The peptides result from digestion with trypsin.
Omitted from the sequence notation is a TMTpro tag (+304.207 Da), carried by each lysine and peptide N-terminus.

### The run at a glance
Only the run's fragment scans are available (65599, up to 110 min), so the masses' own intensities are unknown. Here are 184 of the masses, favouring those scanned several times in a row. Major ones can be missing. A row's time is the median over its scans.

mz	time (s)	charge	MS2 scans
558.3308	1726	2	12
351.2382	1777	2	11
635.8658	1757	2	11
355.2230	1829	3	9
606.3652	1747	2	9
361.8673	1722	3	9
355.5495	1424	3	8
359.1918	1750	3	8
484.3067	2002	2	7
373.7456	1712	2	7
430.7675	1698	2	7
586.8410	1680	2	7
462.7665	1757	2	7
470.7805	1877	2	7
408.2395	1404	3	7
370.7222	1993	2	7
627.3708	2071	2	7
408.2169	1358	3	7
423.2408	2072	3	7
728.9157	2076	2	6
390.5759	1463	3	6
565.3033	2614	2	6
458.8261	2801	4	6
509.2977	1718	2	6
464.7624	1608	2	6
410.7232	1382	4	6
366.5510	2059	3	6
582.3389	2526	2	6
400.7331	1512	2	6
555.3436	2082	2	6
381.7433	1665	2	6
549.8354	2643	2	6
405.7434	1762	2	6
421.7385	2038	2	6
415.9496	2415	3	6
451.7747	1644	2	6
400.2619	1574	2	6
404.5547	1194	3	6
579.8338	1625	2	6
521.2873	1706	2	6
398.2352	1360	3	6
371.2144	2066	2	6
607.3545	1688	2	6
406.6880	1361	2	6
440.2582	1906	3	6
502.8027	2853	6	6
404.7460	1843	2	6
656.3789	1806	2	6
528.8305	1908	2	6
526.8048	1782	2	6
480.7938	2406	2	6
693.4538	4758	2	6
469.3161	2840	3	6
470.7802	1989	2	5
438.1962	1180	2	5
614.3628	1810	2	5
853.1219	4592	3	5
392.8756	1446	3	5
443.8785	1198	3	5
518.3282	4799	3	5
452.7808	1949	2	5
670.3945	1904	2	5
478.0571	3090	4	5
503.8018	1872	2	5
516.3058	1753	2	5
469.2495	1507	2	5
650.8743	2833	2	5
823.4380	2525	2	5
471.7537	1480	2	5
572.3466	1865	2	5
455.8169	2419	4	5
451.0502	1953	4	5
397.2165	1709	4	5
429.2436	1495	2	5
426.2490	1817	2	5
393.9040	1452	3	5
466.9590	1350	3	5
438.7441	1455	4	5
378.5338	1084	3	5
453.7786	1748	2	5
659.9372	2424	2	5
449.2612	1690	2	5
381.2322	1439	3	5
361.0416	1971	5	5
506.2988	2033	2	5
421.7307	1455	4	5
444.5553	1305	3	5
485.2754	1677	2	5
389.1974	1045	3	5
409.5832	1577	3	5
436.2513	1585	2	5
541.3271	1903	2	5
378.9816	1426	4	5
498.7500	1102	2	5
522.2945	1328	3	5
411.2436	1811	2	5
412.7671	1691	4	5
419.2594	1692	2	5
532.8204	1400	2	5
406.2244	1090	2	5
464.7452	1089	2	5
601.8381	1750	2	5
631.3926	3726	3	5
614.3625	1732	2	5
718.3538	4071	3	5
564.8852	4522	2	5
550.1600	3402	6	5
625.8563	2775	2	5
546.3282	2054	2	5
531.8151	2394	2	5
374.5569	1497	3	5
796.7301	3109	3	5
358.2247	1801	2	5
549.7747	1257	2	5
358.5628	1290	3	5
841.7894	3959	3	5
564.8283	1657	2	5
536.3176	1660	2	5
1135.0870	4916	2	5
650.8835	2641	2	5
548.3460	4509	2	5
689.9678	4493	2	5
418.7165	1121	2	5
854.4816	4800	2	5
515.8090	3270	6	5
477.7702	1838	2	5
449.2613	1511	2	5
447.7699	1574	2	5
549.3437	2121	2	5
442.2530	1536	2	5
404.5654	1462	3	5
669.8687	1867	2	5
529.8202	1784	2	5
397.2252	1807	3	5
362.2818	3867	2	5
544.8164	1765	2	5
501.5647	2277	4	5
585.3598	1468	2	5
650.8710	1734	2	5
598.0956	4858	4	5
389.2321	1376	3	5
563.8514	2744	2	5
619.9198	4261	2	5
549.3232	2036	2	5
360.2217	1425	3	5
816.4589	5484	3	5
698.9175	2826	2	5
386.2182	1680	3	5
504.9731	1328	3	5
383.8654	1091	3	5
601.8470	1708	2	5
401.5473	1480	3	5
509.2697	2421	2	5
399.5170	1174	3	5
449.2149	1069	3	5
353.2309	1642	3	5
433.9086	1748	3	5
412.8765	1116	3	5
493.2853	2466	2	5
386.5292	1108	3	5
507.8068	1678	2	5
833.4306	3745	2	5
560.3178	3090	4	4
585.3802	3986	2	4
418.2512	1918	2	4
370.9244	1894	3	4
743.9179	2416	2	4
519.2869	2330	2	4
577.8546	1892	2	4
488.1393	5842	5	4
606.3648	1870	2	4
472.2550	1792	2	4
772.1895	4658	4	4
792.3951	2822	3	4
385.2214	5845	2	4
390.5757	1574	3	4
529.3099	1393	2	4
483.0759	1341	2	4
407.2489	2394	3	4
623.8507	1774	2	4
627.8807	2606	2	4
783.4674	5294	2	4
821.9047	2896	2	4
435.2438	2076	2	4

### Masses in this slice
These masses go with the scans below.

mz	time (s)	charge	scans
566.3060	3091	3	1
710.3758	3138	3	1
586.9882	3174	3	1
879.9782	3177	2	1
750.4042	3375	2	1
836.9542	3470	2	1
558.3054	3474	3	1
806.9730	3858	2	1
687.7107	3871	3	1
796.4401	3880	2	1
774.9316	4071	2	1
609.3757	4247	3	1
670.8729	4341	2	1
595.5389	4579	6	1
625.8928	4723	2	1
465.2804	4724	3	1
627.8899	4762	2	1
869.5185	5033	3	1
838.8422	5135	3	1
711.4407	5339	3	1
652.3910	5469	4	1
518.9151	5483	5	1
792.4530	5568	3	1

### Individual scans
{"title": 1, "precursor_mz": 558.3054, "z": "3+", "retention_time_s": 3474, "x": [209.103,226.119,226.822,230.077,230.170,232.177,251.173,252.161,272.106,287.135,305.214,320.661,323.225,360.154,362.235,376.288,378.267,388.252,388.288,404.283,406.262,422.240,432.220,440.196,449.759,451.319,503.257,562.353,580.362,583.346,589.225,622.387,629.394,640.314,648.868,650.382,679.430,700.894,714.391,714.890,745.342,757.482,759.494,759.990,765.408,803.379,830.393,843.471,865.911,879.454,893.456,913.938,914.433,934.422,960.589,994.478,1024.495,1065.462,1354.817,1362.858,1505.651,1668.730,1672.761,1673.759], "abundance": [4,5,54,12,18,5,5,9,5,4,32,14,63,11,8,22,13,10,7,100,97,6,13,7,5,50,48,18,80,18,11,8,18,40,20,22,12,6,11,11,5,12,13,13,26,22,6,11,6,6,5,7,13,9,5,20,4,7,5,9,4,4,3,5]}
Matched peaks: 451.319 y1 | 580.362 y2 | 679.430 y3 | 406.262 b1 | 650.382 b3 | 765.408 b4 | 879.454 b5 | 994.478 b6 | 562.353 y2-H2O | 503.257 y6-H2O^2 | 378.267 a1 | 622.387 a3 | 360.154 int(PFD) | 589.225 int(PFDND) | 305.214 whole tag
Possible peptides: {"TPFDNDVEK": 0.99}

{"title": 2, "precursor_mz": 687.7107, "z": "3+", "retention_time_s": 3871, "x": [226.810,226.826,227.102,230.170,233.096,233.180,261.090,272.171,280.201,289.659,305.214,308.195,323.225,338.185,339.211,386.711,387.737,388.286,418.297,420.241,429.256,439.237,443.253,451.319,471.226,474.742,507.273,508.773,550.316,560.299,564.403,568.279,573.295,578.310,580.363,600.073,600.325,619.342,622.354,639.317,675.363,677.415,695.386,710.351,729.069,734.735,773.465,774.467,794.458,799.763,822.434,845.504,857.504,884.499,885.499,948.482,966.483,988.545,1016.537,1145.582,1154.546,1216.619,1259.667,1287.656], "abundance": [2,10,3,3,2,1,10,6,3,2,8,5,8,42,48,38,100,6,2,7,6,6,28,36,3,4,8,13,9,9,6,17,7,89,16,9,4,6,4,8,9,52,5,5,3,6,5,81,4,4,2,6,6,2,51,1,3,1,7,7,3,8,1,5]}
Matched peaks: 451.319 y1 | 580.363 y2 | 677.415 y3 | 339.211 y3^2 | 774.467 y4 | 387.737 y4^2 | 845.504 y5 | 420.241 b1 | 507.273 b2 | 578.310 b3 | 675.363 b4 | 885.499 b6 | 1016.537 b7 | 1145.582 b8 | 1216.619 b9 | 1287.656 b10 | 560.299 b3-H2O | 550.316 a3 | 857.504 a6 | 988.545 a7 | 1259.667 a10 | 227.102 int(PE) | 233.096 int(ME-CO) | 261.090 int(ME) | 308.195 int(PPL) | 439.237 int(PPLM) | 471.226 int(PLME) | 568.279 int(PPLME) | 639.317 int(PPLMEA) | 305.214 whole tag
Possible peptides: {"DSAPPLMEAAPPEK": 0.99}
Probably mixed in: M(+15.99)AVAESGMGIVEDK (3+, m/z 687.70): 622.354 b3 | 695.386 y3 | 794.458 y4 | 822.434 b5 | 966.483 b7 | 1154.546 b9

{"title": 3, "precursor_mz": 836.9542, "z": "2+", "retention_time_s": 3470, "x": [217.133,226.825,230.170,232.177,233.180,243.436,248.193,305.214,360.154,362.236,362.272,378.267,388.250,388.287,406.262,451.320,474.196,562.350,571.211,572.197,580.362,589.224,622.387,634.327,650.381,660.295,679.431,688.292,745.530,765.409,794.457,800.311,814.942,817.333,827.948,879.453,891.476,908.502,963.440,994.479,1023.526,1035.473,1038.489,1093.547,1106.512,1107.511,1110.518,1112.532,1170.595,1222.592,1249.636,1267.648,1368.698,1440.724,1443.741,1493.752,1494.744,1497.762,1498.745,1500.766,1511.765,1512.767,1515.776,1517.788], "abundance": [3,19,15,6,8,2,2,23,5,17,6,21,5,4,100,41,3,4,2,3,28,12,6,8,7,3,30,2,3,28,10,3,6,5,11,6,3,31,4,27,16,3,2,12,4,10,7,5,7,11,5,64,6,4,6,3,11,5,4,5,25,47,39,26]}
Same neutral mass as scan 1, in a different charge state and at about the same time. The peaks in common include that scan's b1, b3, b4, b5, b6, y1, y2 and y3.
Matched peaks: 451.320 y1 | 580.362 y2 | 679.431 y3 | 794.457 y4 | 908.502 y5 | 1023.526 y6 | 1170.595 y7 | 1267.648 y8 | 634.327 y8^2 | 406.262 b1 | 650.381 b3 | 765.409 b4 | 879.453 b5 | 994.479 b6 | 1093.547 b7 | 1222.592 b8 | 562.350 y2-H2O | 891.476 y5-NH3 | 1249.636 y8-H2O | 378.267 a1 | 622.387 a3 | 827.948 prec-H2O^2 | 360.154 int(PFD) | 474.196 int(PFDN) | 589.224 int(PFDND) | 688.292 int(PFDNDV) | 305.214 whole tag
Possible peptides: {"TPFDNDVEK": 0.99}

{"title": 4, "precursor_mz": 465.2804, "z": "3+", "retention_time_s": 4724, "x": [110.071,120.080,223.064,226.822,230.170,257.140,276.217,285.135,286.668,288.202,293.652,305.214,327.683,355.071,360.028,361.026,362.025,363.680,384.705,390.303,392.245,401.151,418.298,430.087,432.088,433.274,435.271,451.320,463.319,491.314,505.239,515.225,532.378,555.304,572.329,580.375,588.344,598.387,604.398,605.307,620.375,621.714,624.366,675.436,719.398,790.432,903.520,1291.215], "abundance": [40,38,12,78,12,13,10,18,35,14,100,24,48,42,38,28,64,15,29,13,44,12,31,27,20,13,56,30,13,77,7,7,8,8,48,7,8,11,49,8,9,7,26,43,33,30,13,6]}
Matched peaks: 288.202 y2 | 435.271 y3 | 572.329 y4 | 286.668 y4^2 | 719.398 y5 | 790.432 y6 | 903.520 y7 | 392.245 b1 | 491.314 b2 | 604.398 b3 | 675.436 b4 | 555.304 y4-NH3 | 463.319 a2 | 257.140 int(FH-CO) | 285.135 int(FH) | 110.071 imm(H) | 120.080 imm(F) | 305.214 whole tag
Possible peptides: {"SVLAFHFLR": 0.99}

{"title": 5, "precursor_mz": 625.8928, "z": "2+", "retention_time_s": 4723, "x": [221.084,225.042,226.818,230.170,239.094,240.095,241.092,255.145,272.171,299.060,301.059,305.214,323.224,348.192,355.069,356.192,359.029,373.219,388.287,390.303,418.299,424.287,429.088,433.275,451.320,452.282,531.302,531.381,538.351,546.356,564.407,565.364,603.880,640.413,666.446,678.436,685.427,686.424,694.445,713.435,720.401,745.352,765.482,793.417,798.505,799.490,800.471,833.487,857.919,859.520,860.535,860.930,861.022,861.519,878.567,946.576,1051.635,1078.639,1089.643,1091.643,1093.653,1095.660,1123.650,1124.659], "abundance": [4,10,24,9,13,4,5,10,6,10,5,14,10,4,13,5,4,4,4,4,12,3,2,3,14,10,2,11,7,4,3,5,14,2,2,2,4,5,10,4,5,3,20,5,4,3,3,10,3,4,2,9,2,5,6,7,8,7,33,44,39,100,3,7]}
Matched peaks: 272.171 y2 | 373.219 y3 | 720.401 y6 | 833.487 y7 | 418.299 b1 | 531.381 b2 | 694.445 b3 | 765.482 b4 | 878.567 b5 | 255.145 y2-NH3 | 356.192 y3-NH3 | 390.303 a1 | 666.446 a3 | 305.214 whole tag
Possible peptides: {"LLYAITPR": 0.99}

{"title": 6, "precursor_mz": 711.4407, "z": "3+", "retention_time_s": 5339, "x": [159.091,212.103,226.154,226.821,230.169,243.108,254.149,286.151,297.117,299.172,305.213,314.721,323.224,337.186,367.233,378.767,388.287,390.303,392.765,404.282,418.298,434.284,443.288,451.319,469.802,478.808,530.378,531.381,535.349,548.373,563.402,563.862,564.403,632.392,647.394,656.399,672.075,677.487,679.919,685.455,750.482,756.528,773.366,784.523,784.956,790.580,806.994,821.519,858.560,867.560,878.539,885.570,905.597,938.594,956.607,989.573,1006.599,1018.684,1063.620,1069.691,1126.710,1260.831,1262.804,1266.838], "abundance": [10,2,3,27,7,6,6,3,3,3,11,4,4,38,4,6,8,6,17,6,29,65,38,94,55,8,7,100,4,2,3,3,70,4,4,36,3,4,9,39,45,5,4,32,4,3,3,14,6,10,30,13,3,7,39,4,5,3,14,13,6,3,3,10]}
Matched peaks: 451.319 y1 | 564.403 y2 | 750.482 y3 | 821.519 y4 | 878.539 y5 | 1006.599 y6 | 1063.620 y7 | 418.298 b1 | 531.381 b2 | 685.455 b4 | 784.523 b5 | 885.570 b6 | 956.607 b7 | 1069.691 b8 | 1126.710 b9 | 367.233 y3-NH3^2 | 989.573 y6-NH3 | 867.560 b6-H2O | 938.594 b7-H2O | 390.303 a1 | 756.528 a5 | 243.108 int(GQG) | 254.149 int(PGV) | 299.172 int(IGQ) | 159.091 imm(W) | 305.213 whole tag
Possible peptides: {"ILPGVTAIGQGAWLK": 0.99}
Probably mixed in: VIDLLIK (2+, m/z 711.48): 632.392 b3 | 677.487 y3 | 858.560 b5 | 905.597 y5 | 1018.684 y6

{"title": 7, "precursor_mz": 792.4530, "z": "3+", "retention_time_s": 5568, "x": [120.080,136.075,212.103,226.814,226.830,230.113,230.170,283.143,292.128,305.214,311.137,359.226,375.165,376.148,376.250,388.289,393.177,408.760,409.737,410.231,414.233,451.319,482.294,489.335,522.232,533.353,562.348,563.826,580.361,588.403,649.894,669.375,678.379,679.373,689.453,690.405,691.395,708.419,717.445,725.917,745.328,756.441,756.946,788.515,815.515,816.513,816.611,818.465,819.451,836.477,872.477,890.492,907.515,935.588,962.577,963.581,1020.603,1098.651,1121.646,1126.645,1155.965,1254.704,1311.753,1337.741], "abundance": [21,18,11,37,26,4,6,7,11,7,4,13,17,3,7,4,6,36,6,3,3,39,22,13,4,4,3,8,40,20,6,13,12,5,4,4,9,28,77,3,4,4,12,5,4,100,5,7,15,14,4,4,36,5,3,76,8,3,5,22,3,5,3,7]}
Matched peaks: 451.319 y1 | 580.361 y2 | 708.419 y3 | 836.477 y4 | 907.515 y5 | 1020.603 y6 | 1121.646 y7 | 376.250 b1 | 489.335 b2 | 588.403 b3 | 717.445 b4 | 816.513 b5 | 963.581 b6 | 1126.645 b7 | 1254.704 b8 | 562.348 y2-H2O | 690.405 y3-H2O | 691.395 y3-NH3 | 818.465 y4-H2O | 819.451 y4-NH3 | 409.737 y4-H2O^2 | 410.231 y4-NH3^2 | 890.492 y5-NH3 | 1337.741 b9-H2O | 689.453 a4 | 788.515 a5 | 935.588 a6 | 1098.651 a7 | 212.103 int(QT-H2O) | 230.113 int(QT) | 283.143 int(FY-CO) | 292.128 int(YQ) | 311.137 int(FY) | 375.165 int(YQT-H2O) | 393.177 int(YQT) | 414.233 int(QTLA) | 120.080 imm(F) | 136.075 imm(Y) | 305.214 whole tag
Possible peptides: {"ALVEVFYQTLAQQEK": 0.99}

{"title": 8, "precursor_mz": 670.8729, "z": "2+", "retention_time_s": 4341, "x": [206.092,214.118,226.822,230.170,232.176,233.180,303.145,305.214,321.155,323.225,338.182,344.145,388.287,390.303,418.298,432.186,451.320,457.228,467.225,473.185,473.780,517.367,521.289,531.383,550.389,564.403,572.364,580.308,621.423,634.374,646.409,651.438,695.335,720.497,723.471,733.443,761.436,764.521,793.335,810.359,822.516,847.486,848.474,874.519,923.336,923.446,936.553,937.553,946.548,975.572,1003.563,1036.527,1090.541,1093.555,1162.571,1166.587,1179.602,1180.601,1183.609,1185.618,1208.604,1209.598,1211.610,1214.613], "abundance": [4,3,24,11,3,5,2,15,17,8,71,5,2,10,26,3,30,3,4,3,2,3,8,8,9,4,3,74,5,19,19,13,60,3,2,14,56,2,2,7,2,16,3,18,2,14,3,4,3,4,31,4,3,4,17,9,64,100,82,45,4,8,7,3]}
Matched peaks: 338.182 y2 | 467.225 y3 | 580.308 y4 | 695.335 y5 | 810.359 y6 | 923.446 y7 | 418.298 b1 | 531.383 b2 | 646.409 b3 | 761.436 b4 | 874.519 b5 | 1003.563 b6 | 321.155 y2-NH3 | 793.335 y6-NH3 | 390.303 a1 | 733.443 a4 | 975.572 a6 | 344.145 int(IDD) | 457.228 int(IDDL) | 473.185 int(DDLE) | 305.214 whole tag
Possible peptides: {"LIDDLEYR": 0.99}

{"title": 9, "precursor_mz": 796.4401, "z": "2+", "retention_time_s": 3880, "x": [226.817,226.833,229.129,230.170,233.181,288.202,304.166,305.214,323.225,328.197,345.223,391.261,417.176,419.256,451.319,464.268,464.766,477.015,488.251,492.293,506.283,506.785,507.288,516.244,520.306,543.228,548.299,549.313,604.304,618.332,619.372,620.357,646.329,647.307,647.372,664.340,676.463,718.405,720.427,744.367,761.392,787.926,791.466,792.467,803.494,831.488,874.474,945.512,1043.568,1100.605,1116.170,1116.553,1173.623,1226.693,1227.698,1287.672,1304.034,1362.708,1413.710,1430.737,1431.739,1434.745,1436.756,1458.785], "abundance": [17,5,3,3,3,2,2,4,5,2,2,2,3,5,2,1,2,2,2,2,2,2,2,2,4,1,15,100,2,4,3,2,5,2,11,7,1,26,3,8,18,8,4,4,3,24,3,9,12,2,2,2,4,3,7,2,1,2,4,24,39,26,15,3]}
Matched peaks: 345.223 y3 | 492.293 y4 | 549.313 y5 | 664.340 y6 | 761.392 y7 | 874.474 y8 | 945.512 y9 | 1173.623 y11 | 419.256 b1 | 548.299 b2 | 647.372 b3 | 718.405 b4 | 831.488 b5 | 1043.568 b7 | 229.129 y2-NH3 | 328.197 y3-NH3 | 647.307 y6-NH3 | 744.367 y7-NH3 | 391.261 a1 | 520.306 a2 | 619.372 a3 | 803.494 a5 | 787.926 prec-NH3^2 | 304.166 int(GFV) | 417.176 int(PN(+0.98)GF) | 516.244 int(PN(+0.98)GFV) | 305.214 whole tag
Possible peptides: {"NEVALPN(+0.98)GFVAR": 0.99}

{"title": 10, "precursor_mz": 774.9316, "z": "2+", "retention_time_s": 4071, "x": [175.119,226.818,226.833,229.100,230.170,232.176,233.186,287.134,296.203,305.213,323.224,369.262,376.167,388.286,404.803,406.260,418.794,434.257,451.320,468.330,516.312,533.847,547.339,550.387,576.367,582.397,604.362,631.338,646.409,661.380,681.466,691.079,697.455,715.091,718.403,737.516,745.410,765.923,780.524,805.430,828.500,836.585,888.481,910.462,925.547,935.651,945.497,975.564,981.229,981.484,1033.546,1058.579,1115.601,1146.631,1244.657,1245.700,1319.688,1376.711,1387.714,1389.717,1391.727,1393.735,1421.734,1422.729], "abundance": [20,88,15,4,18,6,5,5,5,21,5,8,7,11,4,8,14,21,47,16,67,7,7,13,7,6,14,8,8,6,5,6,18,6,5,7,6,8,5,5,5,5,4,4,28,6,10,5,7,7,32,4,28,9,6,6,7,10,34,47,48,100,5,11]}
Matched peaks: 175.119 y1 | 516.312 y4 | 631.338 y5 | 888.481 y8 | 945.497 y9 | 1058.579 y10 | 1115.601 y11 | 434.257 b1 | 604.362 b3 | 661.380 b4 | 718.403 b5 | 805.430 b6 | 1033.546 b8 | 1146.631 b9 | 1245.700 b10 | 287.134 y2-NH3 | 406.260 a1 | 576.367 a3 | 765.923 prec-H2O^2 | 305.213 whole tag
Possible peptides: {"EGLGGSLDLVER": 0.99}
Probably mixed in: KVVMTGPSKDNTPMFVK (4+, m/z 774.71): 451.320 y1 | 550.387 y2 | 697.455 y3 | 828.500 y4 | 836.585 b2 | 925.547 y5 | 935.651 b3

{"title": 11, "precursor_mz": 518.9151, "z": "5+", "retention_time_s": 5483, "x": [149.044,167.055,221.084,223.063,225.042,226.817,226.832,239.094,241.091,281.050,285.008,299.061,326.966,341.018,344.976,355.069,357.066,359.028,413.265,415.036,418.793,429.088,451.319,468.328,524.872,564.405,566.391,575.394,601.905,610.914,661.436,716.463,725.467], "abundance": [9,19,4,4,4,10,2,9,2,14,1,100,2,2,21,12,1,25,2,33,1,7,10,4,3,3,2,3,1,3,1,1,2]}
Matched peaks: 451.319 y1 | 564.405 y2 | 418.793 b2^2 | 468.328 b3^2 | 524.872 b4^2 | 575.394 b5^2 | 610.914 b6^2 | 661.436 b7^2 | 725.467 b8^2 | 566.391 b5-H2O^2 | 601.905 b6-H2O^2 | 716.463 b8-H2O^2
Possible peptides: {"KVVITATQMLDSMIK": 0.90}

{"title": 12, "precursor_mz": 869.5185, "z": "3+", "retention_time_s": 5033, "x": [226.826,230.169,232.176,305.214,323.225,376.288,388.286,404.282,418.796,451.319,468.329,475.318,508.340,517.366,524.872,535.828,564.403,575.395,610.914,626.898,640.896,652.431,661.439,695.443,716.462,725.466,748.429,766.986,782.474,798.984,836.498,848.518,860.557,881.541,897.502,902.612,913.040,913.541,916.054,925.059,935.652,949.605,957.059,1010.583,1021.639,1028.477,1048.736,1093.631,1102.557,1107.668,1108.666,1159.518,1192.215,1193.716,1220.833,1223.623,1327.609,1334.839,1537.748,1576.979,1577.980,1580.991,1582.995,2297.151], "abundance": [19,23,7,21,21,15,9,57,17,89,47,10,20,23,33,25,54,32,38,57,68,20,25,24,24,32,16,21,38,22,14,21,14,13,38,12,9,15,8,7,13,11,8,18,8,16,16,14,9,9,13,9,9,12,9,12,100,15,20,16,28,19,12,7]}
Relative to scan 11, this peptide measures about 15.99 Da heavier. Shared peaks include scan 11's b3^2, b4^2, b5^2, b6^2, b7^2, b8^2, y1 and y2.
Matched peaks: 451.319 y1 | 564.403 y2 | 695.443 y3 | 782.474 y4 | 897.502 y5 | 1010.583 y6 | 418.796 b2^2 | 935.652 b3 | 468.329 b3^2 | 1048.736 b4 | 524.872 b4^2 | 575.395 b5^2 | 610.914 b6^2 | 661.439 b7^2 | 725.466 b8^2 | 798.984 b9^2 | 913.040 b11^2 | 652.431 b7-H2O^2 | 716.462 b8-H2O^2 | 305.214 whole tag | 913.541 b11^2 isotope
Possible peptides: {"KVVITATQM(+15.99)LDSMIK": 0.99}

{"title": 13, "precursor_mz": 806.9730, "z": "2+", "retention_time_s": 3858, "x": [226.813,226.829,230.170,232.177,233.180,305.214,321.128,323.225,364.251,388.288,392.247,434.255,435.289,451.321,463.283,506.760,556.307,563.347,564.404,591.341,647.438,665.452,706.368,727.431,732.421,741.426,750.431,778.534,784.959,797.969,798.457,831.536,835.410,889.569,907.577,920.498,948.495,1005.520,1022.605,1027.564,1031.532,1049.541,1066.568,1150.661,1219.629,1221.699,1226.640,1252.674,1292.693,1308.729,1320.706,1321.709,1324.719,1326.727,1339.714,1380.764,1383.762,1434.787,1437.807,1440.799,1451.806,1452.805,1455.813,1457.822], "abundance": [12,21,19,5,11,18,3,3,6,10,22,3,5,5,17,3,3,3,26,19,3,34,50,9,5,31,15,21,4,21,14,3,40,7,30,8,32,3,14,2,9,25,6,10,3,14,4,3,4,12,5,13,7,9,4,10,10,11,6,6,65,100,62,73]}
Matched peaks: 564.404 y2 | 665.452 y3 | 778.534 y4 | 907.577 y5 | 1022.605 y6 | 1150.661 y7 | 1221.699 y8 | 392.247 b1 | 463.283 b2 | 591.341 b3 | 706.368 b4 | 835.410 b5 | 948.495 b6 | 1049.541 b7 | 741.426 b8^2 | 647.438 y3-H2O | 889.569 y5-H2O | 1031.532 b7-H2O | 732.421 b8-H2O^2 | 364.251 a1 | 435.289 a2 | 563.347 a3 | 920.498 a6 | 797.969 prec-H2O^2 | 798.457 prec-NH3^2 | 305.214 whole tag
Possible peptides: {"SAQDELTKL": 0.99}

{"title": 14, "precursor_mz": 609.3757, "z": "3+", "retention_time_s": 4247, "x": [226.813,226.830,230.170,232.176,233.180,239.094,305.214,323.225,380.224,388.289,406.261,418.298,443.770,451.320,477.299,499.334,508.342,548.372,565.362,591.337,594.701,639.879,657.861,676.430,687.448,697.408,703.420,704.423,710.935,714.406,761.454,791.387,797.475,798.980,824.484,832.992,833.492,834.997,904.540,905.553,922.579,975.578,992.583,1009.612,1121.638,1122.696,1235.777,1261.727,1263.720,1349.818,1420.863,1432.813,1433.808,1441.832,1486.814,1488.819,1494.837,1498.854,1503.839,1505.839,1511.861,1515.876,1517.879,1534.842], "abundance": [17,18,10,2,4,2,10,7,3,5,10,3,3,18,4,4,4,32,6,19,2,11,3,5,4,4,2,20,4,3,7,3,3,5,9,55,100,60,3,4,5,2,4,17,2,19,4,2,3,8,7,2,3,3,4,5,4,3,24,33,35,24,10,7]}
Matched peaks: 451.320 y1 | 548.372 y2 | 922.579 y5 | 1009.612 y6 | 1122.696 y7 | 1235.777 y8 | 1349.818 y9 | 1420.863 y10 | 710.935 y10^2 | 406.261 b1 | 477.299 b2 | 591.337 b3 | 704.423 b4 | 904.540 b6 | 975.578 b7 | 639.879 b9^2 | 687.448 y3-NH3 | 905.553 y5-NH3 | 992.583 y6-NH3 | 1261.727 b9-NH3 | 676.430 a4 | 305.214 whole tag
Possible peptides: {"TANIISAFRPK": 0.99}

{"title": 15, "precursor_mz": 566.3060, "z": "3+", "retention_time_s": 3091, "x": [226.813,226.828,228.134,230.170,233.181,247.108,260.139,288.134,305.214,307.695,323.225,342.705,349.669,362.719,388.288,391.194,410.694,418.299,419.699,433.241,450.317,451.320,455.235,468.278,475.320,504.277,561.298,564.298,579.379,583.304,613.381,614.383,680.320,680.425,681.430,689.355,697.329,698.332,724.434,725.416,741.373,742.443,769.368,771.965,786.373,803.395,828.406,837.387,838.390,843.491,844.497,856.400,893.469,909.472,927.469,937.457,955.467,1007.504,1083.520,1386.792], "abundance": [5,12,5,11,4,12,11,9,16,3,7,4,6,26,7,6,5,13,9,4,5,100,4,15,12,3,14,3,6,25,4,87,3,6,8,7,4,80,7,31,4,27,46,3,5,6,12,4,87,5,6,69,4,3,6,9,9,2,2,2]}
Matched peaks: 451.320 y1 | 614.383 y2 | 307.695 y2^2 | 742.443 y3 | 468.278 b1 | 583.304 b2 | 698.332 b3 | 769.368 b4 | 856.400 b5 | 955.467 b6 | 1083.520 b7 | 724.434 y3-H2O | 725.416 y3-NH3 | 680.320 b3-H2O | 838.390 b5-H2O | 937.457 b6-H2O | 741.373 a4 | 828.406 a5 | 927.469 a6 | 228.134 int(VQ) | 305.214 whole tag
Possible peptides: {"YDDASVQYK": 0.99}

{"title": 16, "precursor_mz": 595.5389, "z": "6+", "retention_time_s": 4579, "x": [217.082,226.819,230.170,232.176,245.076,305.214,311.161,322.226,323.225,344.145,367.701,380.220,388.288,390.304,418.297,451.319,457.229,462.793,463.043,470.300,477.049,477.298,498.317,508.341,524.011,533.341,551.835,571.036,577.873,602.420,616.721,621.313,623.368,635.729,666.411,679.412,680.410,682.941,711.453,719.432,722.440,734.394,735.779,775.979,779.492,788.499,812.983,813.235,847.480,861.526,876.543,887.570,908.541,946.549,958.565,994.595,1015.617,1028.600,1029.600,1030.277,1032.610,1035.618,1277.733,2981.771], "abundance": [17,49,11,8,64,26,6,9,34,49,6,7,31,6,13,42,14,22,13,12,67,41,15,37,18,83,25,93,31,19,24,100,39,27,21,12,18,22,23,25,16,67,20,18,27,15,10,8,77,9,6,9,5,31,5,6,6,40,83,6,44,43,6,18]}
Matched peaks: no ion series assigned
Possible peptides: not identified

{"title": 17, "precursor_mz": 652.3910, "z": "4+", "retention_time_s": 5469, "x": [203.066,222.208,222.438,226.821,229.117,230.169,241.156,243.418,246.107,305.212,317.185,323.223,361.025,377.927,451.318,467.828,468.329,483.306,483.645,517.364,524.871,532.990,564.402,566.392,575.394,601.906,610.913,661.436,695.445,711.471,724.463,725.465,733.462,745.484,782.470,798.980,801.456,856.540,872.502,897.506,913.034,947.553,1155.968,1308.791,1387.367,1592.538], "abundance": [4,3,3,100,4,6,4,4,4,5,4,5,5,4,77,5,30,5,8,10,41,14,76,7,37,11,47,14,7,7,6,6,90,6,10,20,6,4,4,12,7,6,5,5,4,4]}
The same neutral mass as scan 12, at another charge, but 7 min later. Recurring here: scan 12's b8^2, b9^2, b11^2, y1, y2, y3, y4 and y5.
Matched peaks: 451.318 y1 | 564.402 y2 | 695.445 y3 | 782.470 y4 | 897.506 y5 | 468.329 b3^2 | 524.871 b4^2 | 575.394 b5^2 | 610.913 b6^2 | 661.436 b7^2 | 725.465 b8^2 | 798.980 b9^2 | 913.034 b11^2 | 566.392 b5-H2O^2 | 601.906 b6-H2O^2 | 947.553 b12-H2O^2 | 203.066 int(DS) | 229.117 int(LD) | 305.212 whole tag
Possible peptides: {"KVVITATQM(+15.99)LDSMIK": 0.99}

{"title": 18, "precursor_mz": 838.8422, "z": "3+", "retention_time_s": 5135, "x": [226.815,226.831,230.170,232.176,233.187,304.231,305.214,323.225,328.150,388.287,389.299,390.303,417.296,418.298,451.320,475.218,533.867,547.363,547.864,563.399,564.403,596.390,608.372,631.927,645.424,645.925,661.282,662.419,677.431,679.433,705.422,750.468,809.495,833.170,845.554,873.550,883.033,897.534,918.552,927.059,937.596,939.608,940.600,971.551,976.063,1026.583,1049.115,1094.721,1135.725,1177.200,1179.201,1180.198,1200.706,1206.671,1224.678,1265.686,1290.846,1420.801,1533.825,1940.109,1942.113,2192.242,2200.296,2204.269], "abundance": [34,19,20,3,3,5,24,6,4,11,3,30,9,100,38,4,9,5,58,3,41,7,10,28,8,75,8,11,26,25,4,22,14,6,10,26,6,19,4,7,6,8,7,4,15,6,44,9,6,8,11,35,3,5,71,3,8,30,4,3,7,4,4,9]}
Matched peaks: 451.320 y1 | 564.403 y2 | 679.433 y3 | 750.468 y4 | 897.534 y5 | 1026.583 y6 | 1224.678 y8 | 1420.801 y10 | 927.059 y11^2 | 1049.115 y13^2 | 418.298 b1 | 662.419 b3 | 1094.721 b4 | 547.864 b4^2 | 596.390 b5^2 | 1290.846 b6 | 645.925 b6^2 | 809.495 b9^2 | 883.033 b10^2 | 918.552 b11^2 | 976.063 b12^2 | 1206.671 y8-H2O | 390.303 a1 | 833.170 prec-NH3^3 | 328.150 int(PTE) | 475.218 int(PTEF) | 661.282 int(PTEFAD) | 677.431 int(PFK) | 873.550 int(PFKPV) | 305.214 whole tag
Possible peptides: {"LPFKPVPTEFADLK": 0.99}

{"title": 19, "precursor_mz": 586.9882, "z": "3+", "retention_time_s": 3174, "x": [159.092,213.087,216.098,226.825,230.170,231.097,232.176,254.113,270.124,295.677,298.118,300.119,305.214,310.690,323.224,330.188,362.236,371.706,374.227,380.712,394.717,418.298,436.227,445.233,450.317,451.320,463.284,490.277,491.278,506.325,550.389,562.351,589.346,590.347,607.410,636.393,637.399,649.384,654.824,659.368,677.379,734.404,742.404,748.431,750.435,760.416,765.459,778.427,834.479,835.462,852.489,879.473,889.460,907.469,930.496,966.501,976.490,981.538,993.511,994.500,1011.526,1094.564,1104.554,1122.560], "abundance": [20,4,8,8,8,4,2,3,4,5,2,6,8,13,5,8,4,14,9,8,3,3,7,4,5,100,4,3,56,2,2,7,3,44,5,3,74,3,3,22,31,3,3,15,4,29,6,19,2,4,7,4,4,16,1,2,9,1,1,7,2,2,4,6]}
Matched peaks: 451.320 y1 | 637.399 y2 | 765.459 y3 | 852.489 y4 | 981.538 y5 | 362.236 b1 | 491.278 b2 | 590.347 b3 | 677.379 b4 | 778.427 b5 | 907.469 b6 | 994.500 b7 | 1122.560 b8 | 310.690 y2-NH3^2 | 748.431 y3-NH3 | 834.479 y4-H2O | 835.462 y4-NH3 | 659.368 b4-H2O | 760.416 b5-H2O | 889.460 b6-H2O | 976.490 b7-H2O | 1104.554 b8-H2O | 463.284 a2 | 562.351 a3 | 649.384 a4 | 750.435 a5 | 879.473 a6 | 966.501 a7 | 1094.564 a8 | 213.087 int(TE-H2O) | 216.098 int(SQ) | 231.097 int(TE) | 159.092 imm(W) | 305.214 whole tag
Possible peptides: {"GEVSTESQWK": 0.99}

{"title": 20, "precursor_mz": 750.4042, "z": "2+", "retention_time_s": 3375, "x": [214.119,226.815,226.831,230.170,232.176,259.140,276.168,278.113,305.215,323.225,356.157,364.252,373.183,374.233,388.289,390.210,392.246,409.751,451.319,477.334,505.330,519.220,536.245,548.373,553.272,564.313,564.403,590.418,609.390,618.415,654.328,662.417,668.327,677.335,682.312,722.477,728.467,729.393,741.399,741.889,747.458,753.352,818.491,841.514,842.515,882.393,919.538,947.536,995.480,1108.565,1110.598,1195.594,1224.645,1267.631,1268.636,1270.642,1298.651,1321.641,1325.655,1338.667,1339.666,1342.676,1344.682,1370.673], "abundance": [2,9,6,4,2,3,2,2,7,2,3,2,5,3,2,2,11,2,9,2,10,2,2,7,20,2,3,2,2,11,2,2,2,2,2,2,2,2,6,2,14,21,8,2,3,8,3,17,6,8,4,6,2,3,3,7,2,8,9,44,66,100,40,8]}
Matched peaks: 276.168 y2 | 390.210 y3 | 553.272 y4 | 682.312 y5 | 753.352 y6 | 882.393 y7 | 995.480 y8 | 1108.565 y9 | 392.246 b1 | 505.330 b2 | 618.415 b3 | 747.458 b4 | 818.491 b5 | 947.536 b6 | 1110.598 b7 | 1224.645 b8 | 259.140 y2-NH3 | 373.183 y3-NH3 | 536.245 y4-NH3 | 364.252 a1 | 477.334 a2 | 590.418 a3 | 919.538 a6 | 741.399 prec-H2O^2 | 741.889 prec-NH3^2 | 305.215 whole tag
Possible peptides: {"SLIEAEYNTR": 0.99}

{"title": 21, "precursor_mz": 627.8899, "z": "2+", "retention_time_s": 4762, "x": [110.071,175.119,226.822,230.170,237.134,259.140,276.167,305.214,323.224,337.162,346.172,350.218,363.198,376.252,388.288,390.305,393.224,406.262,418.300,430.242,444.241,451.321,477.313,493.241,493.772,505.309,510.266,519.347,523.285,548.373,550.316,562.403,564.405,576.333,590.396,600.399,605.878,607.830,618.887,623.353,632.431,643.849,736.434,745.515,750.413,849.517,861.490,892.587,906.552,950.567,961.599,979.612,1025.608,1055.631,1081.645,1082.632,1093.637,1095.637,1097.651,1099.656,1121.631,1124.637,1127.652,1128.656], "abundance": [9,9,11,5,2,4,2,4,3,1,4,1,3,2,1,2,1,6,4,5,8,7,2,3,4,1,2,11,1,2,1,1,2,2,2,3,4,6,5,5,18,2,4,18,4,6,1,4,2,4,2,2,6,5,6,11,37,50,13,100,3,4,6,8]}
Matched peaks: 175.119 y1 | 276.167 y2 | 363.198 y3 | 510.266 y4 | 623.353 y5 | 736.434 y6 | 849.517 y7 | 406.262 b1 | 519.347 b2 | 632.431 b3 | 745.515 b4 | 892.587 b5 | 979.612 b6 | 259.140 y2-NH3 | 346.172 y3-NH3 | 493.241 y4-NH3 | 961.599 b6-H2O | 618.887 prec-H2O^2 | 305.214 whole tag
Possible peptides: {"TLILFSTR": 0.99}

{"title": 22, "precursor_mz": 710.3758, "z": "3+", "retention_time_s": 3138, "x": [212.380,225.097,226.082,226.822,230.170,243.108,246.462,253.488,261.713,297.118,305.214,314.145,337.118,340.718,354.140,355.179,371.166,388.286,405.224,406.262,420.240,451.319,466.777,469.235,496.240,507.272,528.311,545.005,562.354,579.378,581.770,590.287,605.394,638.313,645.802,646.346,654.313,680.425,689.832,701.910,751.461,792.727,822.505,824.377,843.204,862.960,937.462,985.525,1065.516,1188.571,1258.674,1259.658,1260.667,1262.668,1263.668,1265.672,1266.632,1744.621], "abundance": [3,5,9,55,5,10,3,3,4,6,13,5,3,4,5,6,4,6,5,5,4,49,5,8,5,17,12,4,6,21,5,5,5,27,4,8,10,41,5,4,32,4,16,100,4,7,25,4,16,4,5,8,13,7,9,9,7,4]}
Matched peaks: 451.319 y1 | 579.378 y2 | 680.425 y3 | 340.718 y3^2 | 751.461 y4 | 822.505 y5 | 507.272 b2 | 638.313 b3 | 824.377 b5 | 937.462 b6 | 1065.516 b7 | 562.354 y2-NH3 | 466.777 y6-H2O^2 | 243.108 int(QN) | 314.145 int(NQA) | 371.166 int(QNQ) | 305.214 whole tag
Possible peptides: {"SDMADLQNQAATQK": 0.99}

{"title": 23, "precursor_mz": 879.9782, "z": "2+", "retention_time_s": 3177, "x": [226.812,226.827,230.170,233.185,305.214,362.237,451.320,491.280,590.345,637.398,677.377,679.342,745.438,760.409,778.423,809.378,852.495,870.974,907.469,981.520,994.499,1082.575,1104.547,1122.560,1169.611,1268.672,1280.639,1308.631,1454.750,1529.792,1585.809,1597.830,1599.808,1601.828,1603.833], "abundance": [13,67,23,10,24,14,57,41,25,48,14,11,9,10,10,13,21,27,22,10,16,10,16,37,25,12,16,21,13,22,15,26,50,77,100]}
The same neutral mass as scan 19, in a different charge state and at about the same time. Recurring here: scan 19's b5, b6, b7, b8, y1, y2, y4 and y5.
Matched peaks: 451.320 y1 | 637.398 y2 | 852.495 y4 | 981.520 y5 | 1082.575 y6 | 1169.611 y7 | 1268.672 y8 | 362.237 b1 | 491.280 b2 | 590.345 b3 | 677.377 b4 | 778.423 b5 | 907.469 b6 | 994.499 b7 | 1122.560 b8 | 1308.631 b9 | 760.409 b5-H2O | 1104.547 b8-H2O | 1280.639 a9 | 870.974 prec-H2O^2 | 305.214 whole tag
Possible peptides: {"GEVSTESQWK": 0.99}

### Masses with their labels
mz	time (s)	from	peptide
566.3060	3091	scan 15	YDDASVQYK
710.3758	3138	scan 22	SDMADLQNQAATQK
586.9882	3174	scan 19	GEVSTESQWK
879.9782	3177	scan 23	GEVSTESQWK
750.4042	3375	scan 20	SLIEAEYNTR
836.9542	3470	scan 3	TPFDNDVEK
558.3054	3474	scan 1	TPFDNDVEK
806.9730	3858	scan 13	SAQDELTKL
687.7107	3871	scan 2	DSAPPLMEAAPPEK
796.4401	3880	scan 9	NEVALPN(+0.98)GFVAR
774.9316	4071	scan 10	EGLGGSLDLVER
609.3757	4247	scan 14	TANIISAFRPK
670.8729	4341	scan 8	LIDDLEYR
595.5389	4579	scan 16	unassigned
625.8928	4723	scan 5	LLYAITPR
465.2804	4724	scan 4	SVLAFHFLR
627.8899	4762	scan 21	TLILFSTR
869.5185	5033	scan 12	KVVITATQM(+15.99)LDSMIK
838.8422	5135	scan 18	LPFKPVPTEFADLK
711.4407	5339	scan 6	ILPGVTAIGQGAWLK
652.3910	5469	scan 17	KVVITATQM(+15.99)LDSMIK
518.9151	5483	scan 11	KVVITATQMLDSMIK
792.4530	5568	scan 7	ALVEVFYQTLAQQEK